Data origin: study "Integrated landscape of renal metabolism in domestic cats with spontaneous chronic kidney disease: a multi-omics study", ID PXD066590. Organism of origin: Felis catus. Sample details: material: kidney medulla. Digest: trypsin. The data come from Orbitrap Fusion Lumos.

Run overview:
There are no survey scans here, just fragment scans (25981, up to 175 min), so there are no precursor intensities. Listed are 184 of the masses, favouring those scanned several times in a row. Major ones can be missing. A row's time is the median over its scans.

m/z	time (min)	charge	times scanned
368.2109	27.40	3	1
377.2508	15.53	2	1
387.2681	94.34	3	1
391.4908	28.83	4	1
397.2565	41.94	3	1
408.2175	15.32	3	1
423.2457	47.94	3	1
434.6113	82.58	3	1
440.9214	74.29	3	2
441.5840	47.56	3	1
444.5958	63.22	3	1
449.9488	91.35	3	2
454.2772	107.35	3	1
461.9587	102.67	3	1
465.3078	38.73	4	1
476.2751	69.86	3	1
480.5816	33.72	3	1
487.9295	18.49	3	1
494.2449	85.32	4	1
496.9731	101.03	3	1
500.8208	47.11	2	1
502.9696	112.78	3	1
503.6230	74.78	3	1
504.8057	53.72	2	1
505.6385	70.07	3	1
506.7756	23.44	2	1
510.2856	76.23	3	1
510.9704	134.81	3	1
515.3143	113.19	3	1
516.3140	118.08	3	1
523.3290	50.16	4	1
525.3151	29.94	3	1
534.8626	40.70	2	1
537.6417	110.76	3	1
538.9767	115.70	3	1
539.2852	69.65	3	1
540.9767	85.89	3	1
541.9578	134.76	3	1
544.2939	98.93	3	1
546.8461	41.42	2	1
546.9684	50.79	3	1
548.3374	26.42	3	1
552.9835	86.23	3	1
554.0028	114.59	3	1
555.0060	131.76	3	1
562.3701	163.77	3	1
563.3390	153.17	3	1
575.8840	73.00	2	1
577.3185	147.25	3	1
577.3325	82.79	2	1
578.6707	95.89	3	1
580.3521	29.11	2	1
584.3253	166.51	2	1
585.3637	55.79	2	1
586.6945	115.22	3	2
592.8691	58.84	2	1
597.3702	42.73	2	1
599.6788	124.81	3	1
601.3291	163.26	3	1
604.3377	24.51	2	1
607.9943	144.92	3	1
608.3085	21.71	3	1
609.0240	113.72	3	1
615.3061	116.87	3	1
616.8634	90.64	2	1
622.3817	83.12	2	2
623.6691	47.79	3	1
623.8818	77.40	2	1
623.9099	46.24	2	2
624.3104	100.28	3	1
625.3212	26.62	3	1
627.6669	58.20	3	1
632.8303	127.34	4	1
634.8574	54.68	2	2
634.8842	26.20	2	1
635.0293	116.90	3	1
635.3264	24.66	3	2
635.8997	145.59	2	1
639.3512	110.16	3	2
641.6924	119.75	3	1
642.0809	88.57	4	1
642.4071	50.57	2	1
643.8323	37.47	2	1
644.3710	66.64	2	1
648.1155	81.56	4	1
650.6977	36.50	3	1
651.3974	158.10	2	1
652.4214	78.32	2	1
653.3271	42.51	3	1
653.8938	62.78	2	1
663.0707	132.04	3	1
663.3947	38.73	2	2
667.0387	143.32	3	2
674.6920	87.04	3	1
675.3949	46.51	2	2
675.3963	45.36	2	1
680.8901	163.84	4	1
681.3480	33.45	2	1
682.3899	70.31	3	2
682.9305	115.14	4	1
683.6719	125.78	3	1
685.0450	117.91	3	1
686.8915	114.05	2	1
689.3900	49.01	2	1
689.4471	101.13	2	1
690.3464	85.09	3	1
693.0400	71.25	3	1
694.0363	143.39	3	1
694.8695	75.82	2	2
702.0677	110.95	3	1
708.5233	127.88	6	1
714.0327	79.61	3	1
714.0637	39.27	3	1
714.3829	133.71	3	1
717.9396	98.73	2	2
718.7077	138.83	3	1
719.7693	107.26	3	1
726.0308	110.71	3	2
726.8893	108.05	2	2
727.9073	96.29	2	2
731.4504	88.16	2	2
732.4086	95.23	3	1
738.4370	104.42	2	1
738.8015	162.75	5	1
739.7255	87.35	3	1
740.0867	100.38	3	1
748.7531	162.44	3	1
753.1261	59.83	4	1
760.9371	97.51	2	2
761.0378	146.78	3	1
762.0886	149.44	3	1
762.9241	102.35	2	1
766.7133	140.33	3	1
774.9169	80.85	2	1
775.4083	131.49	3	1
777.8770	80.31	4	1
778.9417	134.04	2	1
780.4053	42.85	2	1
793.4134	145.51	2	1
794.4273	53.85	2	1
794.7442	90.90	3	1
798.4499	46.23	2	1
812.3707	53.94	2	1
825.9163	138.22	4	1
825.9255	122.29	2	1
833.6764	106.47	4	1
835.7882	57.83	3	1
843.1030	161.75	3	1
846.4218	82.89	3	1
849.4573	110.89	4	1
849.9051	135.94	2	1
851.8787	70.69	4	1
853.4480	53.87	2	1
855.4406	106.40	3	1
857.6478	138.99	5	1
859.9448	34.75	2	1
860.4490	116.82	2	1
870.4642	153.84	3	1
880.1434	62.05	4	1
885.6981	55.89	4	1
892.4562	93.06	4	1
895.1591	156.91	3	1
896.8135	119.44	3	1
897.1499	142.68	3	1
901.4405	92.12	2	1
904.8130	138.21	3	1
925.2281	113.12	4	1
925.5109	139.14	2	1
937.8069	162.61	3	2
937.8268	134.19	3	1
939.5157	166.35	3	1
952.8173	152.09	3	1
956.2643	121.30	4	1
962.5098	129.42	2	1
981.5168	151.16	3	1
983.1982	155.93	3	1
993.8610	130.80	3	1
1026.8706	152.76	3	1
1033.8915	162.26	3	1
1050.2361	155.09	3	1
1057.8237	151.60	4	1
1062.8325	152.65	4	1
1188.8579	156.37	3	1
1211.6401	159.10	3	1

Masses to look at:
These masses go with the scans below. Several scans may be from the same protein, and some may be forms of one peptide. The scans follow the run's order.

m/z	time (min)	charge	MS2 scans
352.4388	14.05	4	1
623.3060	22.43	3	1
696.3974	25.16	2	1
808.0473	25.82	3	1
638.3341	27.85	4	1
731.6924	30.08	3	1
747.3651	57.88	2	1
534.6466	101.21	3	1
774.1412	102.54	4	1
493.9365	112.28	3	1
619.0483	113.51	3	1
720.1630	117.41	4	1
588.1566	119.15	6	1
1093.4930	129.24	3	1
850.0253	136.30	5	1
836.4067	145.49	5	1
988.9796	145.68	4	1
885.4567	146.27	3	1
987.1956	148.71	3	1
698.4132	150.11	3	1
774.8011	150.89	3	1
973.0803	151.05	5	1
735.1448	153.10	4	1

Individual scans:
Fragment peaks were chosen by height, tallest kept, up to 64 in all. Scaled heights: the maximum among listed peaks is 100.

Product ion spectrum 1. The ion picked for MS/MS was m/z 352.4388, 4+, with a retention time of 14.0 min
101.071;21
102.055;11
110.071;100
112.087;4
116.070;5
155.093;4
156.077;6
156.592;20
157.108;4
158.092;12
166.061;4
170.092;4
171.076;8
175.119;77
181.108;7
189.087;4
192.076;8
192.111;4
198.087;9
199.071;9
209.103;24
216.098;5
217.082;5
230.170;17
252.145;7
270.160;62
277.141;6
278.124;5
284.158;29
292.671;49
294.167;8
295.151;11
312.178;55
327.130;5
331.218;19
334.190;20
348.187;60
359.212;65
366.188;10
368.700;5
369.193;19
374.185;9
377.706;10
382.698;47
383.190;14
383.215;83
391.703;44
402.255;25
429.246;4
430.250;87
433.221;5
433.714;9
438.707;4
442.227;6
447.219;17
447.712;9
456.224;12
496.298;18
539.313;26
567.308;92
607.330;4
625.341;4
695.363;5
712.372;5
Peptide matches:
#1 [+229.1629]-EAHQSEIAHR [0.99]
Protein: Albumin (ALB, P49064)
Explained peaks:
  101.071 Imm-Q
  102.055 Imm-E
  110.071 Imm-H
  112.087 Imm-R-NH3
  156.592 y2++
  157.108 y1-H2O+
  158.092 y1-NH3+
  175.119 y1+
  181.108 int(AH-CO)
  189.087 int(SE-CO)
  192.111 y3++
  198.087 int(QS-H2O)
  199.071 int(SE-H2O)
  209.103 int(AH)
  216.098 int(QS)
  217.082 int(SE)
  230.170 tag ion
  284.158 b3++
  294.167 y2-H2O+
  295.151 y2-NH3+
  312.178 y2+
  331.218 a1+
  348.187 b4++
  359.212 b1+
  366.188 y3-NH3+
  382.698 b5-H2O++
  383.190 b5-NH3++
  383.215 y3+
  391.703 b5++
  402.255 a2+
  430.250 b2+
  447.219 b6-H2O++
  447.712 b6-NH3++
  456.224 b6++
  496.298 y4+
  539.313 a3+
  567.308 b3+
  607.330 y5-H2O+
  625.341 y5+
  695.363 b4+
  712.372 y6+

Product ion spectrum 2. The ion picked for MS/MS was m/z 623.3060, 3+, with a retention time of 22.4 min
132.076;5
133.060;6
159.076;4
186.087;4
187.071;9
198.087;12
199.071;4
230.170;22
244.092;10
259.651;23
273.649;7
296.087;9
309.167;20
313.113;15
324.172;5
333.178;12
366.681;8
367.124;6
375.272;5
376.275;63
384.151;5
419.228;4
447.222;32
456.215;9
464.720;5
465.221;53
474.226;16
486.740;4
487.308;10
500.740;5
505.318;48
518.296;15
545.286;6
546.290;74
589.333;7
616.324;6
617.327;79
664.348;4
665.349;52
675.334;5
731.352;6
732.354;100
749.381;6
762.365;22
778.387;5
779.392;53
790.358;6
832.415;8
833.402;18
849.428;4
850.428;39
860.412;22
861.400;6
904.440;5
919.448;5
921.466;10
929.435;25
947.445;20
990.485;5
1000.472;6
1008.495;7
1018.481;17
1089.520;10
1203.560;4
Peptide matches:
#1 [+229.1629]-GC[+57.0215]VADQSAANC[+57.0215]EK[+229.1629] [0.99]
Protein: Albumin (ALB, P49064)
Explained peaks:
  159.076 int(SA)
  186.087 int(AN)
  187.071 int(AD)
  230.170 tag ion
  244.092 int(DQ)
  324.172 y3-H2O++
  333.178 y3++
  376.275 y1+
  419.228 a2+
  447.222 b2+
  487.308 y2-H2O+
  505.318 y2+
  518.296 a3+
  546.290 b3+
  589.333 a4+
  617.327 b4+
  665.349 y3+
  732.354 b5+
  762.365 y4-NH3+
  779.392 y4+
  832.415 y5-H2O+
  833.402 y5-NH3+
  850.428 y5+
  860.412 b6+
  904.440 y6-NH3+
  919.448 a7+
  921.466 y6+
  929.435 b7-H2O+
  947.445 b7+
  990.485 y7-H2O+
  1000.472 b8-H2O+
  1008.495 y7+
  1018.481 b8+
  1089.520 b9+
  1203.560 b10+

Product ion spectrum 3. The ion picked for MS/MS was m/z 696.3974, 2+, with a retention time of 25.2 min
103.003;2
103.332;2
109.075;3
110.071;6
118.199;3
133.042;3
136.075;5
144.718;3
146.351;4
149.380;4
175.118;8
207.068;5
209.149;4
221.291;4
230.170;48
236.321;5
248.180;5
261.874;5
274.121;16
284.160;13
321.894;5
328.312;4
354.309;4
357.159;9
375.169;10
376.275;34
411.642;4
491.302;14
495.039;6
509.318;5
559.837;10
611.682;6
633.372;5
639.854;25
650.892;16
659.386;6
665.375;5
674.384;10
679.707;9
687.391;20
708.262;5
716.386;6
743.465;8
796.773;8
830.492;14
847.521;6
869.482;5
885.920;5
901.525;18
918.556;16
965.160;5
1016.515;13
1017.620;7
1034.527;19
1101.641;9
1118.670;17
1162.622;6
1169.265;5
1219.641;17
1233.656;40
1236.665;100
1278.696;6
Peptide matches:
#1 LC[+57.0215]TVASLRDK[+229.1629] [0.99]
Protein: Albumin (ALB, P49064)
Explained peaks:
  133.042 Imm-C(cam)
  230.170 tag ion
  274.121 b2+
  357.159 b3-H2O+
  375.169 b3+
  376.275 y1+
  491.302 y2+
  509.318 y7++
  559.837 y8++
  639.854 y9++
  687.391 parent-H2O++
  743.465 y4-NH3+
  830.492 y5-NH3+
  847.521 y5+
  901.525 y6-NH3+
  918.556 y6+
  1016.515 b9+
  1017.620 y7+
  1101.641 y8-NH3+
  1118.670 y8+
  1278.696 y9+

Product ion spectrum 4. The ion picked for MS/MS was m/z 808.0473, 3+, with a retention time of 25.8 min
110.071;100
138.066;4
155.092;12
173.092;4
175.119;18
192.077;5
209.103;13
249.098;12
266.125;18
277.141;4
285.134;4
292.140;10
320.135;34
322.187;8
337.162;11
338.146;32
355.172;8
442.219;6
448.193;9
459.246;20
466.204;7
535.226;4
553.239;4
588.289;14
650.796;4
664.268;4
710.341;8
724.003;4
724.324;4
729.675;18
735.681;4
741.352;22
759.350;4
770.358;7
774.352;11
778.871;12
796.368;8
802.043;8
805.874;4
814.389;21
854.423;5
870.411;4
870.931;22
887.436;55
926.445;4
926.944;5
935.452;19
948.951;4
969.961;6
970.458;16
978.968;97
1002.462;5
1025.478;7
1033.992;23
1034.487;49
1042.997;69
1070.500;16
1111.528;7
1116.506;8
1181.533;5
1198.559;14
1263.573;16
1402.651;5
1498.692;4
Peptide matches:
#1 EAHQSEIAHRFNDLGEEHFR [0.99]
Protein: Albumin (ALB, P49064)
Explained peaks:
  110.071 Imm-H
  173.092 a2+
  175.119 y1+
  209.103 int(AH)
  266.125 int(HQ)
  285.134 int(HF)
  320.135 b3-H2O+
  322.187 y2+
  337.162 int(AHQ)
  338.146 b3+
  442.219 y3-NH3+
  448.193 b4-H2O+
  459.246 y3+
  466.204 b4+
  535.226 b5-H2O+
  553.239 b5+
  588.289 y4+
  664.268 b6-H2O+
  710.341 y11++
  741.352 y18+++
  759.350 b13-H2O++
  770.358 y12-NH3++
  774.352 y6+
  778.871 y12++
  802.043 parent-H2O+++
  805.874 y13-NH3++
  814.389 y13++
  870.411 y7-NH3+
  870.931 y14++
  887.436 y7+
  926.445 y15-H2O++
  926.944 y15-NH3++
  935.452 y15++
  969.961 y16-H2O++
  970.458 y16-NH3++
  978.968 y16++
  1002.462 y8+
  1033.992 y17-H2O++
  1034.487 y17-NH3++
  1042.997 y17++
  1111.528 y18++
  1116.506 y9+
  1263.573 y10+
  1402.651 b12-H2O+

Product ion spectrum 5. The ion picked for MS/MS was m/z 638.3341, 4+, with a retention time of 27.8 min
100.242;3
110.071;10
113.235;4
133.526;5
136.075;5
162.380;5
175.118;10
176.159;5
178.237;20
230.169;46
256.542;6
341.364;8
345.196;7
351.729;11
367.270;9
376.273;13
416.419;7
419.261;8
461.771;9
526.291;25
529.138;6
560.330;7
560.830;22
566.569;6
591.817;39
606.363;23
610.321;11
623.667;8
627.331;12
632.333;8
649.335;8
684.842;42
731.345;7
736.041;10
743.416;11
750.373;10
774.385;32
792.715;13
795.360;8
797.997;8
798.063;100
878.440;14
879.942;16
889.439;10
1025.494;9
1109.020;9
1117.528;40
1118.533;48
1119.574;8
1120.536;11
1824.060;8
Peptide matches:
#1 [+229.1629]-DK[+229.1629]YGEMADC[+57.0215]C[+57.0215]EK[+229.1629]K[+229.1629] [0.99]
Protein: Albumin (ALB, P49064)
Explained peaks:
  136.075 Imm-Y
  230.169 tag ion
  345.196 b1+
  351.729 b2++
  367.270 y2++
  376.273 y1+
  461.771 b4++
  526.291 b5++
  591.817 b6++
  627.331 b7++
  649.335 y6++
  684.842 b8++
  736.041 y12+++
  750.373 y8++

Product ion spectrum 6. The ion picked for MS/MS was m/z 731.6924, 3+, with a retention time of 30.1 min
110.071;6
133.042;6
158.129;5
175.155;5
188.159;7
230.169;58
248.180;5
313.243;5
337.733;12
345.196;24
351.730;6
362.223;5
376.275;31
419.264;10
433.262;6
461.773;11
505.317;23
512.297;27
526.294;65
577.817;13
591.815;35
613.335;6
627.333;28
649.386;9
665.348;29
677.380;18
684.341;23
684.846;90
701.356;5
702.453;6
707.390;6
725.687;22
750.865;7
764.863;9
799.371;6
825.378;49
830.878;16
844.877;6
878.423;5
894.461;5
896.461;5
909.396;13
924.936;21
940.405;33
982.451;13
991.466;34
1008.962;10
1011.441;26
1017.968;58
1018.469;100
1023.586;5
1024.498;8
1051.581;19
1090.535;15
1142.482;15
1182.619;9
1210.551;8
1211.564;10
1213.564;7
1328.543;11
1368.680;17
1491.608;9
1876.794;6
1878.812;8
Compared with scan 5, this peptide measures about 357.25 Da lighter. The peaks in common include that scan's b1+, b2++, b4++, b5++, b6++, b7++, b8++ and y1+.
Peptide matches:
#1 [+229.1629]-DK[+229.1629]YGEMADC[+57.0215]C[+57.0215]EK[+229.1629] [0.99]
Protein: Albumin (ALB, P49064)
Explained peaks:
  133.042 Imm-C(cam)
  230.169 tag ion
  345.196 b1+
  351.730 b2++
  376.275 y1+
  433.262 b3++
  461.773 b4++
  505.317 y2+
  526.294 b5++
  591.815 b6++
  627.333 b7++
  665.348 y3+
  684.846 b8++
  702.453 b2+
  707.390 int(K[+229.1629]YGE)
  725.687 parent-H2O+++
  764.863 b9++
  825.378 y4+
  844.877 b10++
  909.396 b11++
  924.936 y11++
  940.405 y5+
  1011.441 y6+
  1023.586 a5+
  1051.581 b5+
  1142.482 y7+
  1182.619 b6+
  1328.543 y9+
  1368.680 b8+
  1491.608 y10+

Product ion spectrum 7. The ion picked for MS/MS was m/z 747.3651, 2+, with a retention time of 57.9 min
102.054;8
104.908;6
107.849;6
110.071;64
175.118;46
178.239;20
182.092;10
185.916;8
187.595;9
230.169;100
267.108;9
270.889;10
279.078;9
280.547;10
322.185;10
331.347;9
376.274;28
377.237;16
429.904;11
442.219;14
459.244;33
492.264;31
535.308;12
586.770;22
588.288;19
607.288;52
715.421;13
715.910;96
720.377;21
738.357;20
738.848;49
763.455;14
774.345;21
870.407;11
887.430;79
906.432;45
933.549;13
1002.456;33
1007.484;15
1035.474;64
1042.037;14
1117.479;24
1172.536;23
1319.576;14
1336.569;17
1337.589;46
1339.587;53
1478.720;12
Compared with scan 4, this peptide measures about 928.40 Da lighter. The peaks in common include that scan's y1+, y2+, y3+, y4+, y6+, y7+ and y8+.
Peptide matches:
#1 [+229.1629]-FN[+0.9840]DLGEEHFR [0.99]
Protein: Albumin (ALB, P49064)
Explained peaks:
  102.054 Imm-E
  110.071 Imm-H
  175.118 y1+
  230.169 tag ion
  267.108 int(EH)
  322.185 y2+
  377.237 b1+
  442.219 y3-NH3+
  459.244 y3+
  492.264 b2+
  586.770 b8++
  588.288 y4+
  607.288 b3+
  720.377 b4+
  738.357 parent-H2O++
  738.848 parent-NH3++
  774.345 y6+
  870.407 y7-NH3+
  887.430 y7+
  906.432 b6+
  1002.456 y8+
  1007.484 a7+
  1035.474 b7+
  1117.479 y9+
  1172.536 b8+

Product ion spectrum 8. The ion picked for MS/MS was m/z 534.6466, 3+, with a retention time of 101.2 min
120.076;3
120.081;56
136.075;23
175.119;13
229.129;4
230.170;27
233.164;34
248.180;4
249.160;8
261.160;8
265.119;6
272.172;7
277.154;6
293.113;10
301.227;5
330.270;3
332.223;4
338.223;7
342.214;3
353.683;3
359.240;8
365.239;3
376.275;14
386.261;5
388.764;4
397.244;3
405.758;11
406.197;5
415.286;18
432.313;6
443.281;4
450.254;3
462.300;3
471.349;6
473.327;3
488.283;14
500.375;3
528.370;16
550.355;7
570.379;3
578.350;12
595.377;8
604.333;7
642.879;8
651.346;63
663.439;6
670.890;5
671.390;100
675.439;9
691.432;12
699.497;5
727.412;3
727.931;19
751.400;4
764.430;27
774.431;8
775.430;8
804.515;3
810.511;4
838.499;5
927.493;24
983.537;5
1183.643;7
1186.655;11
Peptide matches:
#1 FLGK[+229.1629]YLYEIAR [0.99]
Protein: Albumin (ALB, P49064)
Explained peaks:
  120.081 Imm-F
  136.075 Imm-Y
  175.119 y1+
  229.129 y2-NH3+
  230.170 tag ion
  233.164 a2+
  249.160 int(YL-CO)
  261.160 b2+
  265.119 int(YE-CO)
  277.154 int(YL)
  293.113 int(YE)
  338.223 b4++
  342.214 y3-NH3+
  359.240 y3+
  406.197 int(LYE)
  415.286 int(GK[+229.1629])
  488.283 y4+
  528.370 int(LGK[+229.1629])
  578.350 int(GK[+229.1629]Y)
  642.879 y8++
  651.346 y5+
  671.390 y9++
  675.439 b4+
  691.432 int(LGK[+229.1629]Y)
  727.931 y10++
  764.430 y6+
  810.511 a5+
  838.499 b5+
  927.493 y7+

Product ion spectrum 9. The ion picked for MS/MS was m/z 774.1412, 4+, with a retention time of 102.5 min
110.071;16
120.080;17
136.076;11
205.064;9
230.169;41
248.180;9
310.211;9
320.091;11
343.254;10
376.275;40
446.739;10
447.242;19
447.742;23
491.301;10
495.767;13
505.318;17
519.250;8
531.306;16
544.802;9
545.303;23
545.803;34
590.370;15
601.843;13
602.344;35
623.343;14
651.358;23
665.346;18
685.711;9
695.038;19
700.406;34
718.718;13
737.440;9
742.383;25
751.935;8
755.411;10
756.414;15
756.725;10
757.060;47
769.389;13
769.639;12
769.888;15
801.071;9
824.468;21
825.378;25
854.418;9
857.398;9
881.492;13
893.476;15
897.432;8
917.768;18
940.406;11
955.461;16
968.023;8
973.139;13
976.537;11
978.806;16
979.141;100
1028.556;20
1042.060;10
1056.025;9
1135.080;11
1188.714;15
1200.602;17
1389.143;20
Compared with scan 6, this peptide measures about 900.48 Da heavier. Shared peaks include scan 6's y1+, y2+, y3+, y4+ and y5+. Shifted by that mass, divided by the ion's charge: that scan's b5++ to 976.537 (b13++ here), b6++ to 1042.060 (b14++ here), b8++ to 1135.080 (b16++ here).
Peptide matches:
#1 [+229.1629]-LC[+57.0215]TVASLRDK[+229.1629]YGEMADC[+57.0215]C[+57.0215]EK[+229.1629] [0.90]
Protein: Albumin (ALB, P49064)
Explained peaks:
  136.076 Imm-Y
  230.169 tag ion
  343.254 b1+
  376.275 y1+
  505.318 y2+
  623.343 b9++
  651.358 b13+++
  665.346 y3+
  695.038 b14+++
  718.718 b15+++
  757.060 b16+++
  769.639 parent-H2O++++
  769.888 parent-NH3++++
  825.378 y4+
  917.768 y19+++
  940.406 y5+
  968.023 b13-NH3++
  976.537 b13++
  1042.060 b14++
  1135.080 b16++

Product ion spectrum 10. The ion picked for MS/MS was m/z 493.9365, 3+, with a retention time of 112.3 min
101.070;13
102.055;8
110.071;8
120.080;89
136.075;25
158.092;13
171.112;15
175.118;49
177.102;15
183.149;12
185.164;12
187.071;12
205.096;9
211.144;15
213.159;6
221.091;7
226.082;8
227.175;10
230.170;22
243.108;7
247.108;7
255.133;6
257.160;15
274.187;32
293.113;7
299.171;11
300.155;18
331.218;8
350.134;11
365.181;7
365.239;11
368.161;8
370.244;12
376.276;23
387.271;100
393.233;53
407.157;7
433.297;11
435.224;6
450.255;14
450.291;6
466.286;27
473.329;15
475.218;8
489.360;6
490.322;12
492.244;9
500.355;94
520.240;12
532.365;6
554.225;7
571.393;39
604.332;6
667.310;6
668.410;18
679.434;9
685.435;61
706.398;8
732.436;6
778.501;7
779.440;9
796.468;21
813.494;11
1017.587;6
Peptide matches:
#1 LGEYGFQNALLVR [0.50]
#2 LGEYGFQNALIVR [0.50]
Leucine and isoleucine cannot be told apart here.
Protein: Albumin (ALB, P49064)
Explained peaks under the best match:
  101.070 Imm-Q
  102.055 Imm-E
  120.080 Imm-F
  136.075 Imm-Y
  158.092 y1-NH3+
  171.112 b2+
  175.118 y1+
  177.102 int(GF-CO)
  185.164 int(LV-CO)
  187.071 int(GE)
  205.096 int(GF)
  213.159 int(LV)
  221.091 int(YG)
  227.175 int(LL)
  243.108 int(QN)
  257.160 y2-NH3+
  274.187 y2+
  293.113 int(EY)
  299.171 int(NAL)
  300.155 b3+
  350.134 int(GEY)
  368.161 int(YGF)
  370.244 y3-NH3+
  387.271 y3+
  407.157 int(GEYG)
  492.244 a5+
  500.355 y4+
  520.240 b5+
  571.393 y5+
  667.310 b6+
  668.410 y6-NH3+
  685.435 y6+
  796.468 y7-NH3+
  813.494 y7+
  1017.587 y9+

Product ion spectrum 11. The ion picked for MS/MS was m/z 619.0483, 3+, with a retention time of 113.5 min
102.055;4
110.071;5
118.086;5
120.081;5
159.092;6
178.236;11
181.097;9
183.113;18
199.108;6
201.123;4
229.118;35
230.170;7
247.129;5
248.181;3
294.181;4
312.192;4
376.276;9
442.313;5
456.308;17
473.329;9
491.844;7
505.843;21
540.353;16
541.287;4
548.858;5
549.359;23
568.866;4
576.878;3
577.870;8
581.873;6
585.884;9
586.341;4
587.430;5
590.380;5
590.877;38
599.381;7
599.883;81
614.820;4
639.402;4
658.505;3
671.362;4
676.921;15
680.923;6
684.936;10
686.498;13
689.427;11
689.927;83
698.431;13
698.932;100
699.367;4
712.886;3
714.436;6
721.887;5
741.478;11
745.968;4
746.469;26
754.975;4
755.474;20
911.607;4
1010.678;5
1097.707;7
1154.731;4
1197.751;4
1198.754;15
Peptide matches:
#1 [+229.1629]-K[+229.1629]VPQVSTPTLVEV [0.99]
Protein: Albumin (ALB, P49064)
Explained peaks:
  102.055 Imm-E
  118.086 y1+
  181.097 int(TP-H2O)
  199.108 int(TP)
  229.118 y2-H2O+
  230.170 tag ion
  247.129 y2+
  294.181 int(PTL-H2O)
  312.192 int(PTL)
  456.308 b4++
  505.843 b5++
  540.353 b6-H2O++
  549.359 b6++
  587.430 b1+
  590.877 b7-H2O++
  599.883 b7++
  639.402 b8-H2O++
  658.505 a2+
  686.498 b2+
  689.927 b9-H2O++
  698.932 b9++
  746.469 b10-H2O++
  755.474 b10++
  911.607 b4+
  1010.678 b5+
  1097.707 b6+
  1198.754 b7+

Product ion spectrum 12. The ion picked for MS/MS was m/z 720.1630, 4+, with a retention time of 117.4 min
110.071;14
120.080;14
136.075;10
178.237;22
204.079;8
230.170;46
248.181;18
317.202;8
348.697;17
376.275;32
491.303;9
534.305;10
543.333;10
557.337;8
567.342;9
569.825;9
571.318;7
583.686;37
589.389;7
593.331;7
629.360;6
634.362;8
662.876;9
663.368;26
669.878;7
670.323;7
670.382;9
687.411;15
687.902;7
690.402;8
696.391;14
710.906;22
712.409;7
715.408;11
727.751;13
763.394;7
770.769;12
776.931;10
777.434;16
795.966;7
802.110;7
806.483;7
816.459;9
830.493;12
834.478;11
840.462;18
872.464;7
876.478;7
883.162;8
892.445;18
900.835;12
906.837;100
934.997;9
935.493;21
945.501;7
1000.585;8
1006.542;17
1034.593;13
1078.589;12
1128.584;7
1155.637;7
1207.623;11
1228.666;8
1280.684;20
Peptide matches:
#1 [+229.1629]-SLHELFGDK[+229.1629]LC[+57.0215]TVASLRDK[+229.1629] picked at isotope +1 [0.90]
Protein: a variant or close relative of Albumin (ALB, P49064)
Explained peaks:
  110.071 Imm-H
  120.080 Imm-F
  230.170 tag ion
  317.202 b1+
  348.697 b4++
  376.275 y1+
  491.303 y2+
  567.342 b3+
  583.686 y11+++
  696.391 b4+
  715.408 parent-H2O++++
  727.751 y15+++
  770.769 y16+++
  816.459 y17+++
  830.493 y5-NH3+
  1000.585 y7-NH3+
  1006.542 b14-H2O++
  1034.593 y14++
  1128.584 b8+
  1155.637 y16++

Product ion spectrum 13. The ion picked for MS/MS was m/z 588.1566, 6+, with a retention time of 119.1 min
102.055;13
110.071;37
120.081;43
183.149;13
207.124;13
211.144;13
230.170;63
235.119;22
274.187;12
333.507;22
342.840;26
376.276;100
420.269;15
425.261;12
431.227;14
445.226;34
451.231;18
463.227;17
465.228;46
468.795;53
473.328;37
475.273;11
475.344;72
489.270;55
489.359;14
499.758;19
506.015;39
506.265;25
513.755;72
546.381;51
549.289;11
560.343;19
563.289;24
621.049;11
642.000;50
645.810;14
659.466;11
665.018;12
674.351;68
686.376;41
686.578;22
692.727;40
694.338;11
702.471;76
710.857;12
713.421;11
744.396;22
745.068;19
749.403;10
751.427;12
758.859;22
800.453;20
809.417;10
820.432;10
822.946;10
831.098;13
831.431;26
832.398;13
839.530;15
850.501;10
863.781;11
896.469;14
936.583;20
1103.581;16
Peptide matches:
#1 [+229.1629]-PPAC[+57.0215]YAHVFDEFK[+229.1629]PLVEEPHNLVK[+229.1629] [0.99]
Protein: Albumin (ALB, P49064)
Explained peaks:
  102.055 Imm-E
  110.071 Imm-H
  120.081 Imm-F
  183.149 int(PL-CO)
  207.124 int(PH-CO)
  211.144 int(PL)
  230.170 tag ion
  235.119 int(PH)
  376.276 y1+
  420.269 y5++
  468.795 y6++
  475.344 y2+
  513.755 b7++
  563.289 b8++
  621.049 y12+++
  674.351 b13+++
  694.338 b10++
  702.471 y4+
  744.396 b15+++
  749.403 int(DEFK[+229.1629])
  751.427 y15+++
  758.859 b11++
  800.453 y16+++
  820.432 b17+++
  832.398 b12++
  839.530 y5+
  936.583 y6+

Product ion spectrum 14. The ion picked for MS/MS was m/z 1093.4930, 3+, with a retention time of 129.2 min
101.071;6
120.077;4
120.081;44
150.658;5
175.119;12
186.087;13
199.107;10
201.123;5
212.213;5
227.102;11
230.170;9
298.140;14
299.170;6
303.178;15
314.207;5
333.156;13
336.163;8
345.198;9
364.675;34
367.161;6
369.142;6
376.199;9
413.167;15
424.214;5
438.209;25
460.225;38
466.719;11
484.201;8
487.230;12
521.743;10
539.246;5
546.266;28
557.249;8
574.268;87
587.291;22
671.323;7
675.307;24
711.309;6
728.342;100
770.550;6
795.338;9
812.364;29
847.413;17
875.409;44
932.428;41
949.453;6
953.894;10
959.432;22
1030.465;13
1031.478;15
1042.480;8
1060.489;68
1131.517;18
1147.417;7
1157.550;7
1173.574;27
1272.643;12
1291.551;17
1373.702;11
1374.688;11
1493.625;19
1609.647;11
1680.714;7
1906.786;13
Peptide matches:
#1 [+229.1629]-DDNPGFGQLVTPEADAMC[+57.0215]TAFHENEQR [0.99]
Protein: Albumin (ALB, P49064)
Explained peaks:
  101.071 Imm-Q
  120.081 Imm-F
  175.119 y1+
  186.087 int(GQ)
  199.107 int(TP)
  201.123 int(VT)
  227.102 int(PE)
  230.170 tag ion
  298.140 int(PEA)
  299.170 int(GQL)
  303.178 y2+
  314.207 int(LVT)
  333.156 int(FGQ)
  345.198 b1+
  413.167 int(PEAD)
  460.225 b2+
  484.201 int(PEADA)
  487.230 int(PGFGQ)
  546.266 y4+
  574.268 b3+
  671.323 b4+
  675.307 y5+
  711.309 b5-NH3+
  728.342 b5+
  795.338 y6-NH3+
  812.364 y6+
  847.413 a6+
  875.409 b6+
  932.428 b7+
  959.432 y7+
  1030.465 y8+
  1042.480 b8-H2O+
  1060.489 b8+
  1131.517 y9+
  1173.574 b9+
  1272.643 b10+
  1291.551 y10+
  1373.702 b11+
  1493.625 y12+

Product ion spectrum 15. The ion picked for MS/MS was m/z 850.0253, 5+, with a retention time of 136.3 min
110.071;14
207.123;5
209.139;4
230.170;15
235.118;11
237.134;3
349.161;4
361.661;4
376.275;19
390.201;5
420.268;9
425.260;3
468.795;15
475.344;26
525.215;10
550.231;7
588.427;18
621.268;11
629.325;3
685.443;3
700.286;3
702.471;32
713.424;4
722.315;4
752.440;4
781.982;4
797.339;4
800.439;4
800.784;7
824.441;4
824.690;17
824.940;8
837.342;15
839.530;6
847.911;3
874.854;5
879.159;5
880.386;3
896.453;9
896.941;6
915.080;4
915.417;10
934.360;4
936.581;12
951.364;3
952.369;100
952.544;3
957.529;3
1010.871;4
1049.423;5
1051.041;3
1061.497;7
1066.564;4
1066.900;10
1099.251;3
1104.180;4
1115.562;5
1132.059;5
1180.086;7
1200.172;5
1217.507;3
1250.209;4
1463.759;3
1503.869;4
Relative to scan 13, the neutral mass is about 722.19 Da heavier. Shared peaks include scan 13's y1+, y2+, y4+, y5+, y5++, y6+ and y6++. Moved by the same mass, divided by the ion's charge: scan 13's b7++ to 874.854 (b13++ here), b13+++ to 915.080 (b19+++ here).
Peptide matches:
#1 [+229.1629]-C[+57.0215]C[+57.0215]ATDDPPAC[+57.0215]YAHVFDEFK[+229.1629]PLVEEPHNLVK[+229.1629] [0.99]
Protein: Albumin (ALB, P49064)
Explained peaks:
  110.071 Imm-H
  207.123 int(PH-CO)
  209.139 int(HV-CO)
  230.170 tag ion
  235.118 int(PH)
  237.134 int(HV)
  349.161 int(PHN)
  376.275 y1+
  390.201 b1+
  420.268 y5++
  468.795 y6++
  475.344 y2+
  550.231 b2+
  588.427 y3+
  621.268 b3+
  685.443 y4-NH3+
  700.286 int(PAC[+57.0215]YAH)
  702.471 y4+
  722.315 b4+
  752.440 y11++
  837.342 b5+
  839.530 y5+
  874.854 b13++
  879.159 y18+++
  915.080 b19+++
  915.417 b19+++ iso1
  934.360 b6-H2O+
  936.581 y6+
  952.369 b6+
  1049.423 b7+
  1066.564 y23+++
  1066.900 y23+++ iso1
  1104.180 b24+++
  1200.172 y16++
  1217.507 b9+
  1503.869 y11+

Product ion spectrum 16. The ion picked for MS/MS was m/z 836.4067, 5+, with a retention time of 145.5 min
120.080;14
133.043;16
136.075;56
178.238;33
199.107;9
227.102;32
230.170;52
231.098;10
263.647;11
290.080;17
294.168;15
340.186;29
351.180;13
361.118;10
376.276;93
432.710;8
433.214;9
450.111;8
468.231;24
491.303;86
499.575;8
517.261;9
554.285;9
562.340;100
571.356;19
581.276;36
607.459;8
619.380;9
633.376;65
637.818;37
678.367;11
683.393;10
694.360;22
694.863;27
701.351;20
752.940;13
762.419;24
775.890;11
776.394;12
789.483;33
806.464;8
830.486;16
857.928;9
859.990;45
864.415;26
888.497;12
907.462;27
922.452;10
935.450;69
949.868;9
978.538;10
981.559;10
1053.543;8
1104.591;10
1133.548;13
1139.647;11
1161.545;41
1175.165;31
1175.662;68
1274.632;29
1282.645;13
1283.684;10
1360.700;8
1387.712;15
Peptide matches:
#1 RHPYFYAPELLYYAEEYK[+229.1629]GVFTEC[+57.0215]C[+57.0215]EAADK[+229.1629] [0.99]
Protein: Albumin (ALB, P49064)
Explained peaks:
  120.080 Imm-F
  133.043 Imm-C(cam)
  136.075 Imm-Y
  199.107 int(PE-CO)
  227.102 int(PE)
  230.170 tag ion
  231.098 int(TE)
  290.080 int(EC[+57.0215])
  294.168 b2+
  340.186 int(PEL)
  351.180 b5++
  361.118 int(C[+57.0215]EA)
  376.276 y1+
  432.710 b6++
  450.111 int(EC[+57.0215]C[+57.0215])
  468.231 b7++
  491.303 y2+
  554.285 b4+
  562.340 y3+
  581.276 b9++
  633.376 y4+
  637.818 b10++
  694.360 b11++
  694.863 b11++ iso1
  701.351 b5+
  762.419 y5+
  775.890 b12++
  776.394 b12++ iso1
  864.415 b6+
  907.462 a7+
  922.452 y6+
  935.450 b7+
  1133.548 a9+
  1161.545 b9+
  1274.632 b10+
  1387.712 b11+

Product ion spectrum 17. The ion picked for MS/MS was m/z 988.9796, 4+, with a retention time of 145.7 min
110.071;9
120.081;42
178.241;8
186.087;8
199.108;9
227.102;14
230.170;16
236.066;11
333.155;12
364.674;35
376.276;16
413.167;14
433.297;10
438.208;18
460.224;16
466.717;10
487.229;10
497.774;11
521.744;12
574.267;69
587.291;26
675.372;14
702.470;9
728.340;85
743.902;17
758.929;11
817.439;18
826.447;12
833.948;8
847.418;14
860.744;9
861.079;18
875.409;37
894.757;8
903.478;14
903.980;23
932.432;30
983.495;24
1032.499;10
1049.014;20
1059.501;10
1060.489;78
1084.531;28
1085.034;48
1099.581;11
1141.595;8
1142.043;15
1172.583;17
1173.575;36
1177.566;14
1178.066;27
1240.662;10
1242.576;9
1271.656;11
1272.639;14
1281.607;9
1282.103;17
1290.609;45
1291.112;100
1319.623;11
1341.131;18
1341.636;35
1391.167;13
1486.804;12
Relative to scan 14, this peptide measures about 674.43 Da heavier. Shared peaks include that scan's b2+, b3+, b5+, b6+, b7+, b8+, b9+ and b10+. Shifted by that mass: scan 14's y6+ to 1486.804 (y10+ here).
Peptide matches:
#1 [+229.1629]-DDNPGFGQLVTPEADAMC[+57.0215]TAFHENEQRFLGK[+229.1629] [0.99]
Protein: Albumin (ALB, P49064)
Explained peaks:
  110.071 Imm-H
  120.081 Imm-F
  186.087 int(GQ)
  199.108 int(TP)
  227.102 int(PE)
  230.170 tag ion
  333.155 int(FGQ)
  376.276 y1+
  413.167 int(PEAD)
  433.297 y2+
  460.224 b2+
  487.229 int(PGFGQ)
  574.267 b3+
  675.372 y9++
  728.340 b5+
  743.902 y10++
  817.439 y11++
  847.418 a6+
  860.744 y20+++
  861.079 y20+++ iso1
  875.409 b6+
  903.478 y13++
  903.980 y13++ iso1
  932.432 b7+
  983.495 y14++
  1032.499 a8+
  1049.014 y15++
  1060.489 b8+
  1084.531 y16++
  1085.034 y16++ iso1
  1142.043 y17++
  1173.575 b9+
  1177.566 y18++
  1178.066 y18++ iso1
  1272.639 b10+
  1281.607 y20-H2O++
  1282.103 y20-NH3++
  1290.609 y20++
  1291.112 y20++ iso1
  1341.131 y21++
  1341.636 y21++ iso1
  1486.804 y10+

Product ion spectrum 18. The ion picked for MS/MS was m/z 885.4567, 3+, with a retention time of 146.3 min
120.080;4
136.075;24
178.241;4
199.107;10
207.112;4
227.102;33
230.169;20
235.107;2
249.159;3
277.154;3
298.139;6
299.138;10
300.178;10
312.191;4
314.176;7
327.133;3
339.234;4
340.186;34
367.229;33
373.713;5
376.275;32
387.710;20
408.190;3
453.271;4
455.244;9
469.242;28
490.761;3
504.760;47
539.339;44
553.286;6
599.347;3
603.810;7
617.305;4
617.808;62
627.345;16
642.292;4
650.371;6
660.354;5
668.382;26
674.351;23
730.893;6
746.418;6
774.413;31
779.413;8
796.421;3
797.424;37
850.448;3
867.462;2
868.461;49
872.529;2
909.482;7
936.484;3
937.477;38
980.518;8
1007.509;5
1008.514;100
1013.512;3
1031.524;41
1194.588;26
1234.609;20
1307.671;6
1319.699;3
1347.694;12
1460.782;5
Peptide matches:
#1 [+229.1629]-HPYFYAPELLYYAEEYK[+229.1629] [0.99]
Protein: Albumin (ALB, P49064)
Explained peaks:
  120.080 Imm-F
  136.075 Imm-Y
  199.107 int(PE-CO)
  207.112 int(YA-CO)
  227.102 int(PE)
  230.169 tag ion
  235.107 int(YA)
  249.159 int(LY-CO)
  277.154 int(LY)
  298.139 int(APE)
  299.138 int(YY-CO)
  314.176 b3++
  327.133 int(YY)
  339.234 a1+
  340.186 int(PEL)
  367.229 b1+
  376.275 y1+
  387.710 b4++
  408.190 int(PYF)
  453.271 int(PELL)
  469.242 b5++
  504.760 b6++
  539.339 y2+
  553.286 b7++
  599.347 a3+
  617.808 b8++
  627.345 b3+
  642.292 int(PYFYA)
  650.371 y3-H2O+
  668.382 y3+
  674.351 b9++
  730.893 b10++
  746.418 a4+
  774.413 b4+
  779.413 y4-H2O+
  797.424 y4+
  850.448 y5-H2O+
  868.461 y5+
  909.482 a5+
  937.477 b5+
  980.518 a6+
  1008.514 b6+
  1013.512 y6-H2O+
  1031.524 y6+
  1194.588 y7+
  1234.609 b8+
  1307.671 y8+
  1319.699 a9+
  1347.694 b9+
  1460.782 b10+

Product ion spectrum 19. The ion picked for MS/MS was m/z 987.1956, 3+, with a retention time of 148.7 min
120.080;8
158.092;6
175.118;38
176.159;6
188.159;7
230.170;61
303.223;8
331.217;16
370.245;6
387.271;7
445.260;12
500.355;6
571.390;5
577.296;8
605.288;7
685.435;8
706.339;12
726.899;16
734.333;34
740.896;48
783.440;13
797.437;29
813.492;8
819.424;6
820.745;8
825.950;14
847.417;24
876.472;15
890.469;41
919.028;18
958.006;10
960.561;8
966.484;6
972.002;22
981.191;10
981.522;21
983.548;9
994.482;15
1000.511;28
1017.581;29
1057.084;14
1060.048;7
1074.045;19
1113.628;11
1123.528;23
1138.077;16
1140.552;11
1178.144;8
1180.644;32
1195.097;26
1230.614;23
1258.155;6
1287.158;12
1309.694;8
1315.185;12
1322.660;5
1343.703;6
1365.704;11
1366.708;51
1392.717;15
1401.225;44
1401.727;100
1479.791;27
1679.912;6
Peptide matches:
#1 [+229.1629]-TNC[+57.0215]ELFEK[+229.1629]LGEYGFQNALLVR [0.99]
Protein: Albumin (ALB, P49064)
Explained peaks:
  120.080 Imm-F
  158.092 y1-NH3+
  175.118 y1+
  230.170 tag ion
  303.223 a1+
  331.217 b1+
  370.245 y3-NH3+
  387.271 y3+
  445.260 b2+
  500.355 y4+
  571.390 y5+
  577.296 a3+
  605.288 b3+
  685.435 y6+
  706.339 a4+
  734.333 b4+
  740.896 b8++
  797.437 b9++
  813.492 y7+
  819.424 a5+
  825.950 b10++
  847.417 b5+
  890.469 b11++
  919.028 y14++
  960.561 y8+
  966.484 a6+
  972.002 b12++
  981.191 parent-H2O+++
  981.522 parent-NH3+++
  983.548 y15++
  994.482 b6+
  1000.511 b13++
  1017.581 y9+
  1057.084 y16++
  1074.045 b14++
  1113.628 y17++
  1123.528 b7+
  1138.077 b15++
  1178.144 y18++
  1180.644 y10+
  1195.097 b16++
  1230.614 b17++
  1258.155 y19++
  1287.158 b18++
  1309.694 y11+
  1315.185 y20++
  1343.703 b19++
  1366.708 y12+
  1479.791 y13+

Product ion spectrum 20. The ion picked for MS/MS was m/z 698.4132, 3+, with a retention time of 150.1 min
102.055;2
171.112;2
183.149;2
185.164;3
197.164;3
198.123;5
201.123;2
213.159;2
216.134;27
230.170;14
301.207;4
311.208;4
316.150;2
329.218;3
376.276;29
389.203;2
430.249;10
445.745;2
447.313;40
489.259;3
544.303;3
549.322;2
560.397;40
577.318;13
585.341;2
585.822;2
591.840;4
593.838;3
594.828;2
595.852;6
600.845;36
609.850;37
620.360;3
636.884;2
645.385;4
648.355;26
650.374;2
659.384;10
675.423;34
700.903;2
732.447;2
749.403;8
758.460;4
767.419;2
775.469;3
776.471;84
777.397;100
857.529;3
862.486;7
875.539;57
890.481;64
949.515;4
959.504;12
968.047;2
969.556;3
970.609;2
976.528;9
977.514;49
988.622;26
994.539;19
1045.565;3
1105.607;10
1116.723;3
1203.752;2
Peptide matches:
#1 AEFAEISK[+229.1629]LVTDLAK[+229.1629] [0.99]
Protein: Albumin (ALB, P49064)
Explained peaks:
  102.055 Imm-E
  185.164 int(LV-CO)
  201.123 int(IS)
  213.159 int(LV)
  230.170 tag ion
  316.150 int(VTD)
  376.276 y1+
  447.313 y2+
  544.303 b8-H2O++
  560.397 y3+
  600.845 b9-H2O++
  609.850 b9++
  650.374 b10-H2O++
  659.384 b10++
  675.423 y4+
  700.903 b11-H2O++
  758.460 y5-H2O+
  767.419 b12++
  776.471 y5+
  857.529 y6-H2O+
  875.539 y6+
  970.609 y7-H2O+
  988.622 y7+
  1105.607 b8+

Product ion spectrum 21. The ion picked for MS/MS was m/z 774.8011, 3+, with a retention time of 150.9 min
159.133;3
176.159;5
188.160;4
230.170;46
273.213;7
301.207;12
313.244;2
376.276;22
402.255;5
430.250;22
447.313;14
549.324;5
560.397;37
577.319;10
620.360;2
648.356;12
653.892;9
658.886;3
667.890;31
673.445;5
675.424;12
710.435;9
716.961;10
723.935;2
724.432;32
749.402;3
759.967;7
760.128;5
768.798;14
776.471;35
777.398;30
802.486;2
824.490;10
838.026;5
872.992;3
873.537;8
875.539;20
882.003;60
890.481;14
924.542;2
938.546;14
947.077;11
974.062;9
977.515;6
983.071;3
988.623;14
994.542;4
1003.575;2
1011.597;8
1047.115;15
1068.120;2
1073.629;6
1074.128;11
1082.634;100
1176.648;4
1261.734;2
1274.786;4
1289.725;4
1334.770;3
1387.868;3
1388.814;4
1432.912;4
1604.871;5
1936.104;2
Against scan 20, this peptide measures about 229.16 Da heavier. Shared peaks include scan 20's y1+, y2+, y3+, y4+, y5+, y6+ and y7+. Shifted by that mass, divided by the ion's charge: scan 20's b8+ to 1334.770, b9++ to 724.432, b12++ to 882.003.
Peptide matches:
#1 [+229.1629]-AEFAEISK[+229.1629]LVTDLAK[+229.1629] [0.99]
Protein: Albumin (ALB, P49064)
Explained peaks:
  230.170 tag ion
  273.213 a1+
  301.207 b1+
  376.276 y1+
  402.255 a2+
  430.250 b2+
  447.313 y2+
  549.324 a3+
  560.397 y3+
  577.319 b3+
  620.360 a4+
  648.356 b4+
  658.886 b8-H2O++
  667.890 b8++
  673.445 y8++
  675.424 y4+
  716.961 y9++
  724.432 b9++
  749.402 a5+
  768.798 parent-H2O+++
  776.471 y5+
  777.398 b5+
  824.490 b11++
  838.026 y11++
  872.992 b12-H2O++
  873.537 y12++
  875.539 y6+
  882.003 b12++
  890.481 b6+
  938.546 b13++
  947.077 y13++
  974.062 b14++
  977.515 b7+
  988.623 y7+
  1011.597 y14++
  1334.770 b8+
  1432.912 y9+

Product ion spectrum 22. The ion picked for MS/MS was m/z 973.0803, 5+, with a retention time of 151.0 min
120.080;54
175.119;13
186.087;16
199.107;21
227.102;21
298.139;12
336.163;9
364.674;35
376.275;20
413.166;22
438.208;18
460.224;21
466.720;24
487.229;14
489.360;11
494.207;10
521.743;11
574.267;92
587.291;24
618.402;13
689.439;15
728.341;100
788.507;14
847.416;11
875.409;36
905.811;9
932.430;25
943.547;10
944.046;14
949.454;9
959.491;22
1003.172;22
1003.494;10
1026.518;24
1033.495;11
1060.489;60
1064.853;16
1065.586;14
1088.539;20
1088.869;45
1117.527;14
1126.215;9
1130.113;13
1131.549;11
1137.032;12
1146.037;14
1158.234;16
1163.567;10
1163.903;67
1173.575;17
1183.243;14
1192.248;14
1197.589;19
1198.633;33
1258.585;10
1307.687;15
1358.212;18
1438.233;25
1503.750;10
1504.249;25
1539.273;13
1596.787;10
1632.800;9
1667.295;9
Compared with scan 17, the neutral mass is about 908.48 Da heavier. Shared peaks include scan 17's b2+, b3+, b5+, b6+, b7+, b8+ and b9+. Shifted by that mass, divided by the ion's charge: that scan's y20+++ to 1163.567 (y27+++ here).
Peptide matches:
#1 [+229.1629]-DDNPGFGQLVTPEADAMC[+57.0215]TAFHENEQRFLGK[+229.1629]YLYEIAR [0.90]
Protein: Albumin (ALB, P49064)
Explained peaks:
  120.080 Imm-F
  175.119 y1+
  298.139 int(PEA)
  413.166 int(PEAD)
  460.224 b2+
  487.229 int(PGFGQ)
  574.267 b3+
  728.341 b5+
  847.416 a6+
  875.409 b6+
  932.430 b7+
  943.547 y13++
  944.046 y13++ iso1
  1060.489 b8+
  1163.567 y27+++
  1173.575 b9+

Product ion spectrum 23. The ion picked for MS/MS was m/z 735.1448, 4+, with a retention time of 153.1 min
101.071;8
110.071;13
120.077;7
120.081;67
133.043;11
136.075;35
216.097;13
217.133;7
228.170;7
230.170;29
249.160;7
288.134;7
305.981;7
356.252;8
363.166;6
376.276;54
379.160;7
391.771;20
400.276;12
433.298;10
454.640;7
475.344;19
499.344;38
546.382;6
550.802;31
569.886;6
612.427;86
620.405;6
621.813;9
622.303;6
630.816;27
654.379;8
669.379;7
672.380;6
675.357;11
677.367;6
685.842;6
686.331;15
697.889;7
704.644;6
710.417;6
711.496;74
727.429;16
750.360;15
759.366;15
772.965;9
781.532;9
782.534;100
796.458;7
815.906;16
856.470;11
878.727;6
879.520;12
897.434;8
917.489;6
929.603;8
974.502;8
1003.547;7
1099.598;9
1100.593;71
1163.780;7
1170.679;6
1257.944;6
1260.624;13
Peptide matches:
#1 [+229.1629]-GLVLVAFSQYLQQ[+0.9840]C[+57.0215]PFEDHVK[+229.1629] [0.50]
#2 [+229.1629]-GLVLVAFSQYLQ[+0.9840]QC[+57.0215]PFEDHVK[+229.1629] [0.45]
The site of the modification is ambiguous.
Protein: Albumin (ALB, P49064)
Explained peaks under the best match:
  101.071 Imm-Q
  110.071 Imm-H
  120.081 Imm-F
  133.043 Imm-C(cam)
  136.075 Imm-Y
  216.097 int(SQ)
  230.170 tag ion
  363.166 int(FSQ)
  376.276 y1+
  379.160 int(SQY)
  400.276 b2+
  475.344 y2+
  499.344 b3+
  550.802 y7++
  612.427 b4+
  621.813 y8-H2O++
  622.303 y8-NH3++
  630.816 y8++
  686.331 y9-H2O++
  711.496 b5+
  727.429 y4+
  750.360 y10-H2O++
  759.366 y10++
  782.534 b6+
  815.906 y11++
  856.470 y5+
  897.434 y12++
  929.603 b7+
  1003.547 y6+
  1100.593 y7+
  1260.624 y8+

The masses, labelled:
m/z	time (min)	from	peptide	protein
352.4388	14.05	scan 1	[+229.1629]-EAHQSEIAHR	ALB
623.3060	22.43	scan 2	[+229.1629]-GC[+57.0215]VADQSAANC[+57.0215]EK[+229.1629]	ALB
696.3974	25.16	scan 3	LC[+57.0215]TVASLRDK[+229.1629]	ALB
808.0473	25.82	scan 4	EAHQSEIAHRFNDLGEEHFR	ALB
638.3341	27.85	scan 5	[+229.1629]-DK[+229.1629]YGEMADC[+57.0215]C[+57.0215]EK[+229.1629]K[+229.1629]	ALB
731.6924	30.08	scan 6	[+229.1629]-DK[+229.1629]YGEMADC[+57.0215]C[+57.0215]EK[+229.1629]	ALB
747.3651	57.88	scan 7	[+229.1629]-FN[+0.9840]DLGEEHFR	ALB
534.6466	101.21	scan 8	FLGK[+229.1629]YLYEIAR	ALB
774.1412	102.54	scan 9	[+229.1629]-LC[+57.0215]TVASLRDK[+229.1629]YGEMADC[+57.0215]C[+57.0215]EK[+229.1629]	ALB
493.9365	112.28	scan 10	LGEYGFQNALLVR (I or L uncertain)	ALB
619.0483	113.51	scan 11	[+229.1629]-K[+229.1629]VPQVSTPTLVEV	ALB
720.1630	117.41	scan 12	[+229.1629]-SLHELFGDK[+229.1629]LC[+57.0215]TVASLRDK[+229.1629] picked at isotope +1	a variant or close relative of ALB
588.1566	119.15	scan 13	[+229.1629]-PPAC[+57.0215]YAHVFDEFK[+229.1629]PLVEEPHNLVK[+229.1629]	ALB
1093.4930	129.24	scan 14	[+229.1629]-DDNPGFGQLVTPEADAMC[+57.0215]TAFHENEQR	ALB
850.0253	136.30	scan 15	[+229.1629]-C[+57.0215]C[+57.0215]ATDDPPAC[+57.0215]YAHVFDEFK[+229.1629]PLVEEPHNLVK[+229.1629]	ALB
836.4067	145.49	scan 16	RHPYFYAPELLYYAEEYK[+229.1629]GVFTEC[+57.0215]C[+57.0215]EAADK[+229.1629]	ALB
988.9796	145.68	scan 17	[+229.1629]-DDNPGFGQLVTPEADAMC[+57.0215]TAFHENEQRFLGK[+229.1629]	ALB
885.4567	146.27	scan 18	[+229.1629]-HPYFYAPELLYYAEEYK[+229.1629]	ALB
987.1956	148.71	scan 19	[+229.1629]-TNC[+57.0215]ELFEK[+229.1629]LGEYGFQNALLVR	ALB
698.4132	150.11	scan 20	AEFAEISK[+229.1629]LVTDLAK[+229.1629]	ALB
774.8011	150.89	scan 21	[+229.1629]-AEFAEISK[+229.1629]LVTDLAK[+229.1629]	ALB
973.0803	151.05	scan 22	[+229.1629]-DDNPGFGQLVTPEADAMC[+57.0215]TAFHENEQRFLGK[+229.1629]YLYEIAR	ALB
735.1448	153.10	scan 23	[+229.1629]-GLVLVAFSQYLQQ[+0.9840]C[+57.0215]PFEDHVK[+229.1629] (site uncertain)	ALB

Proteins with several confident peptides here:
- Scans 1, 2, 3, 4, 5, 6, 7, 8, 9, 10, 11, 12, 13, 14, 15, 16, 17, 18, 19, 20, 21, 22 and 23: 22 peptides of Albumin (ALB, P49064) or of its close relatives.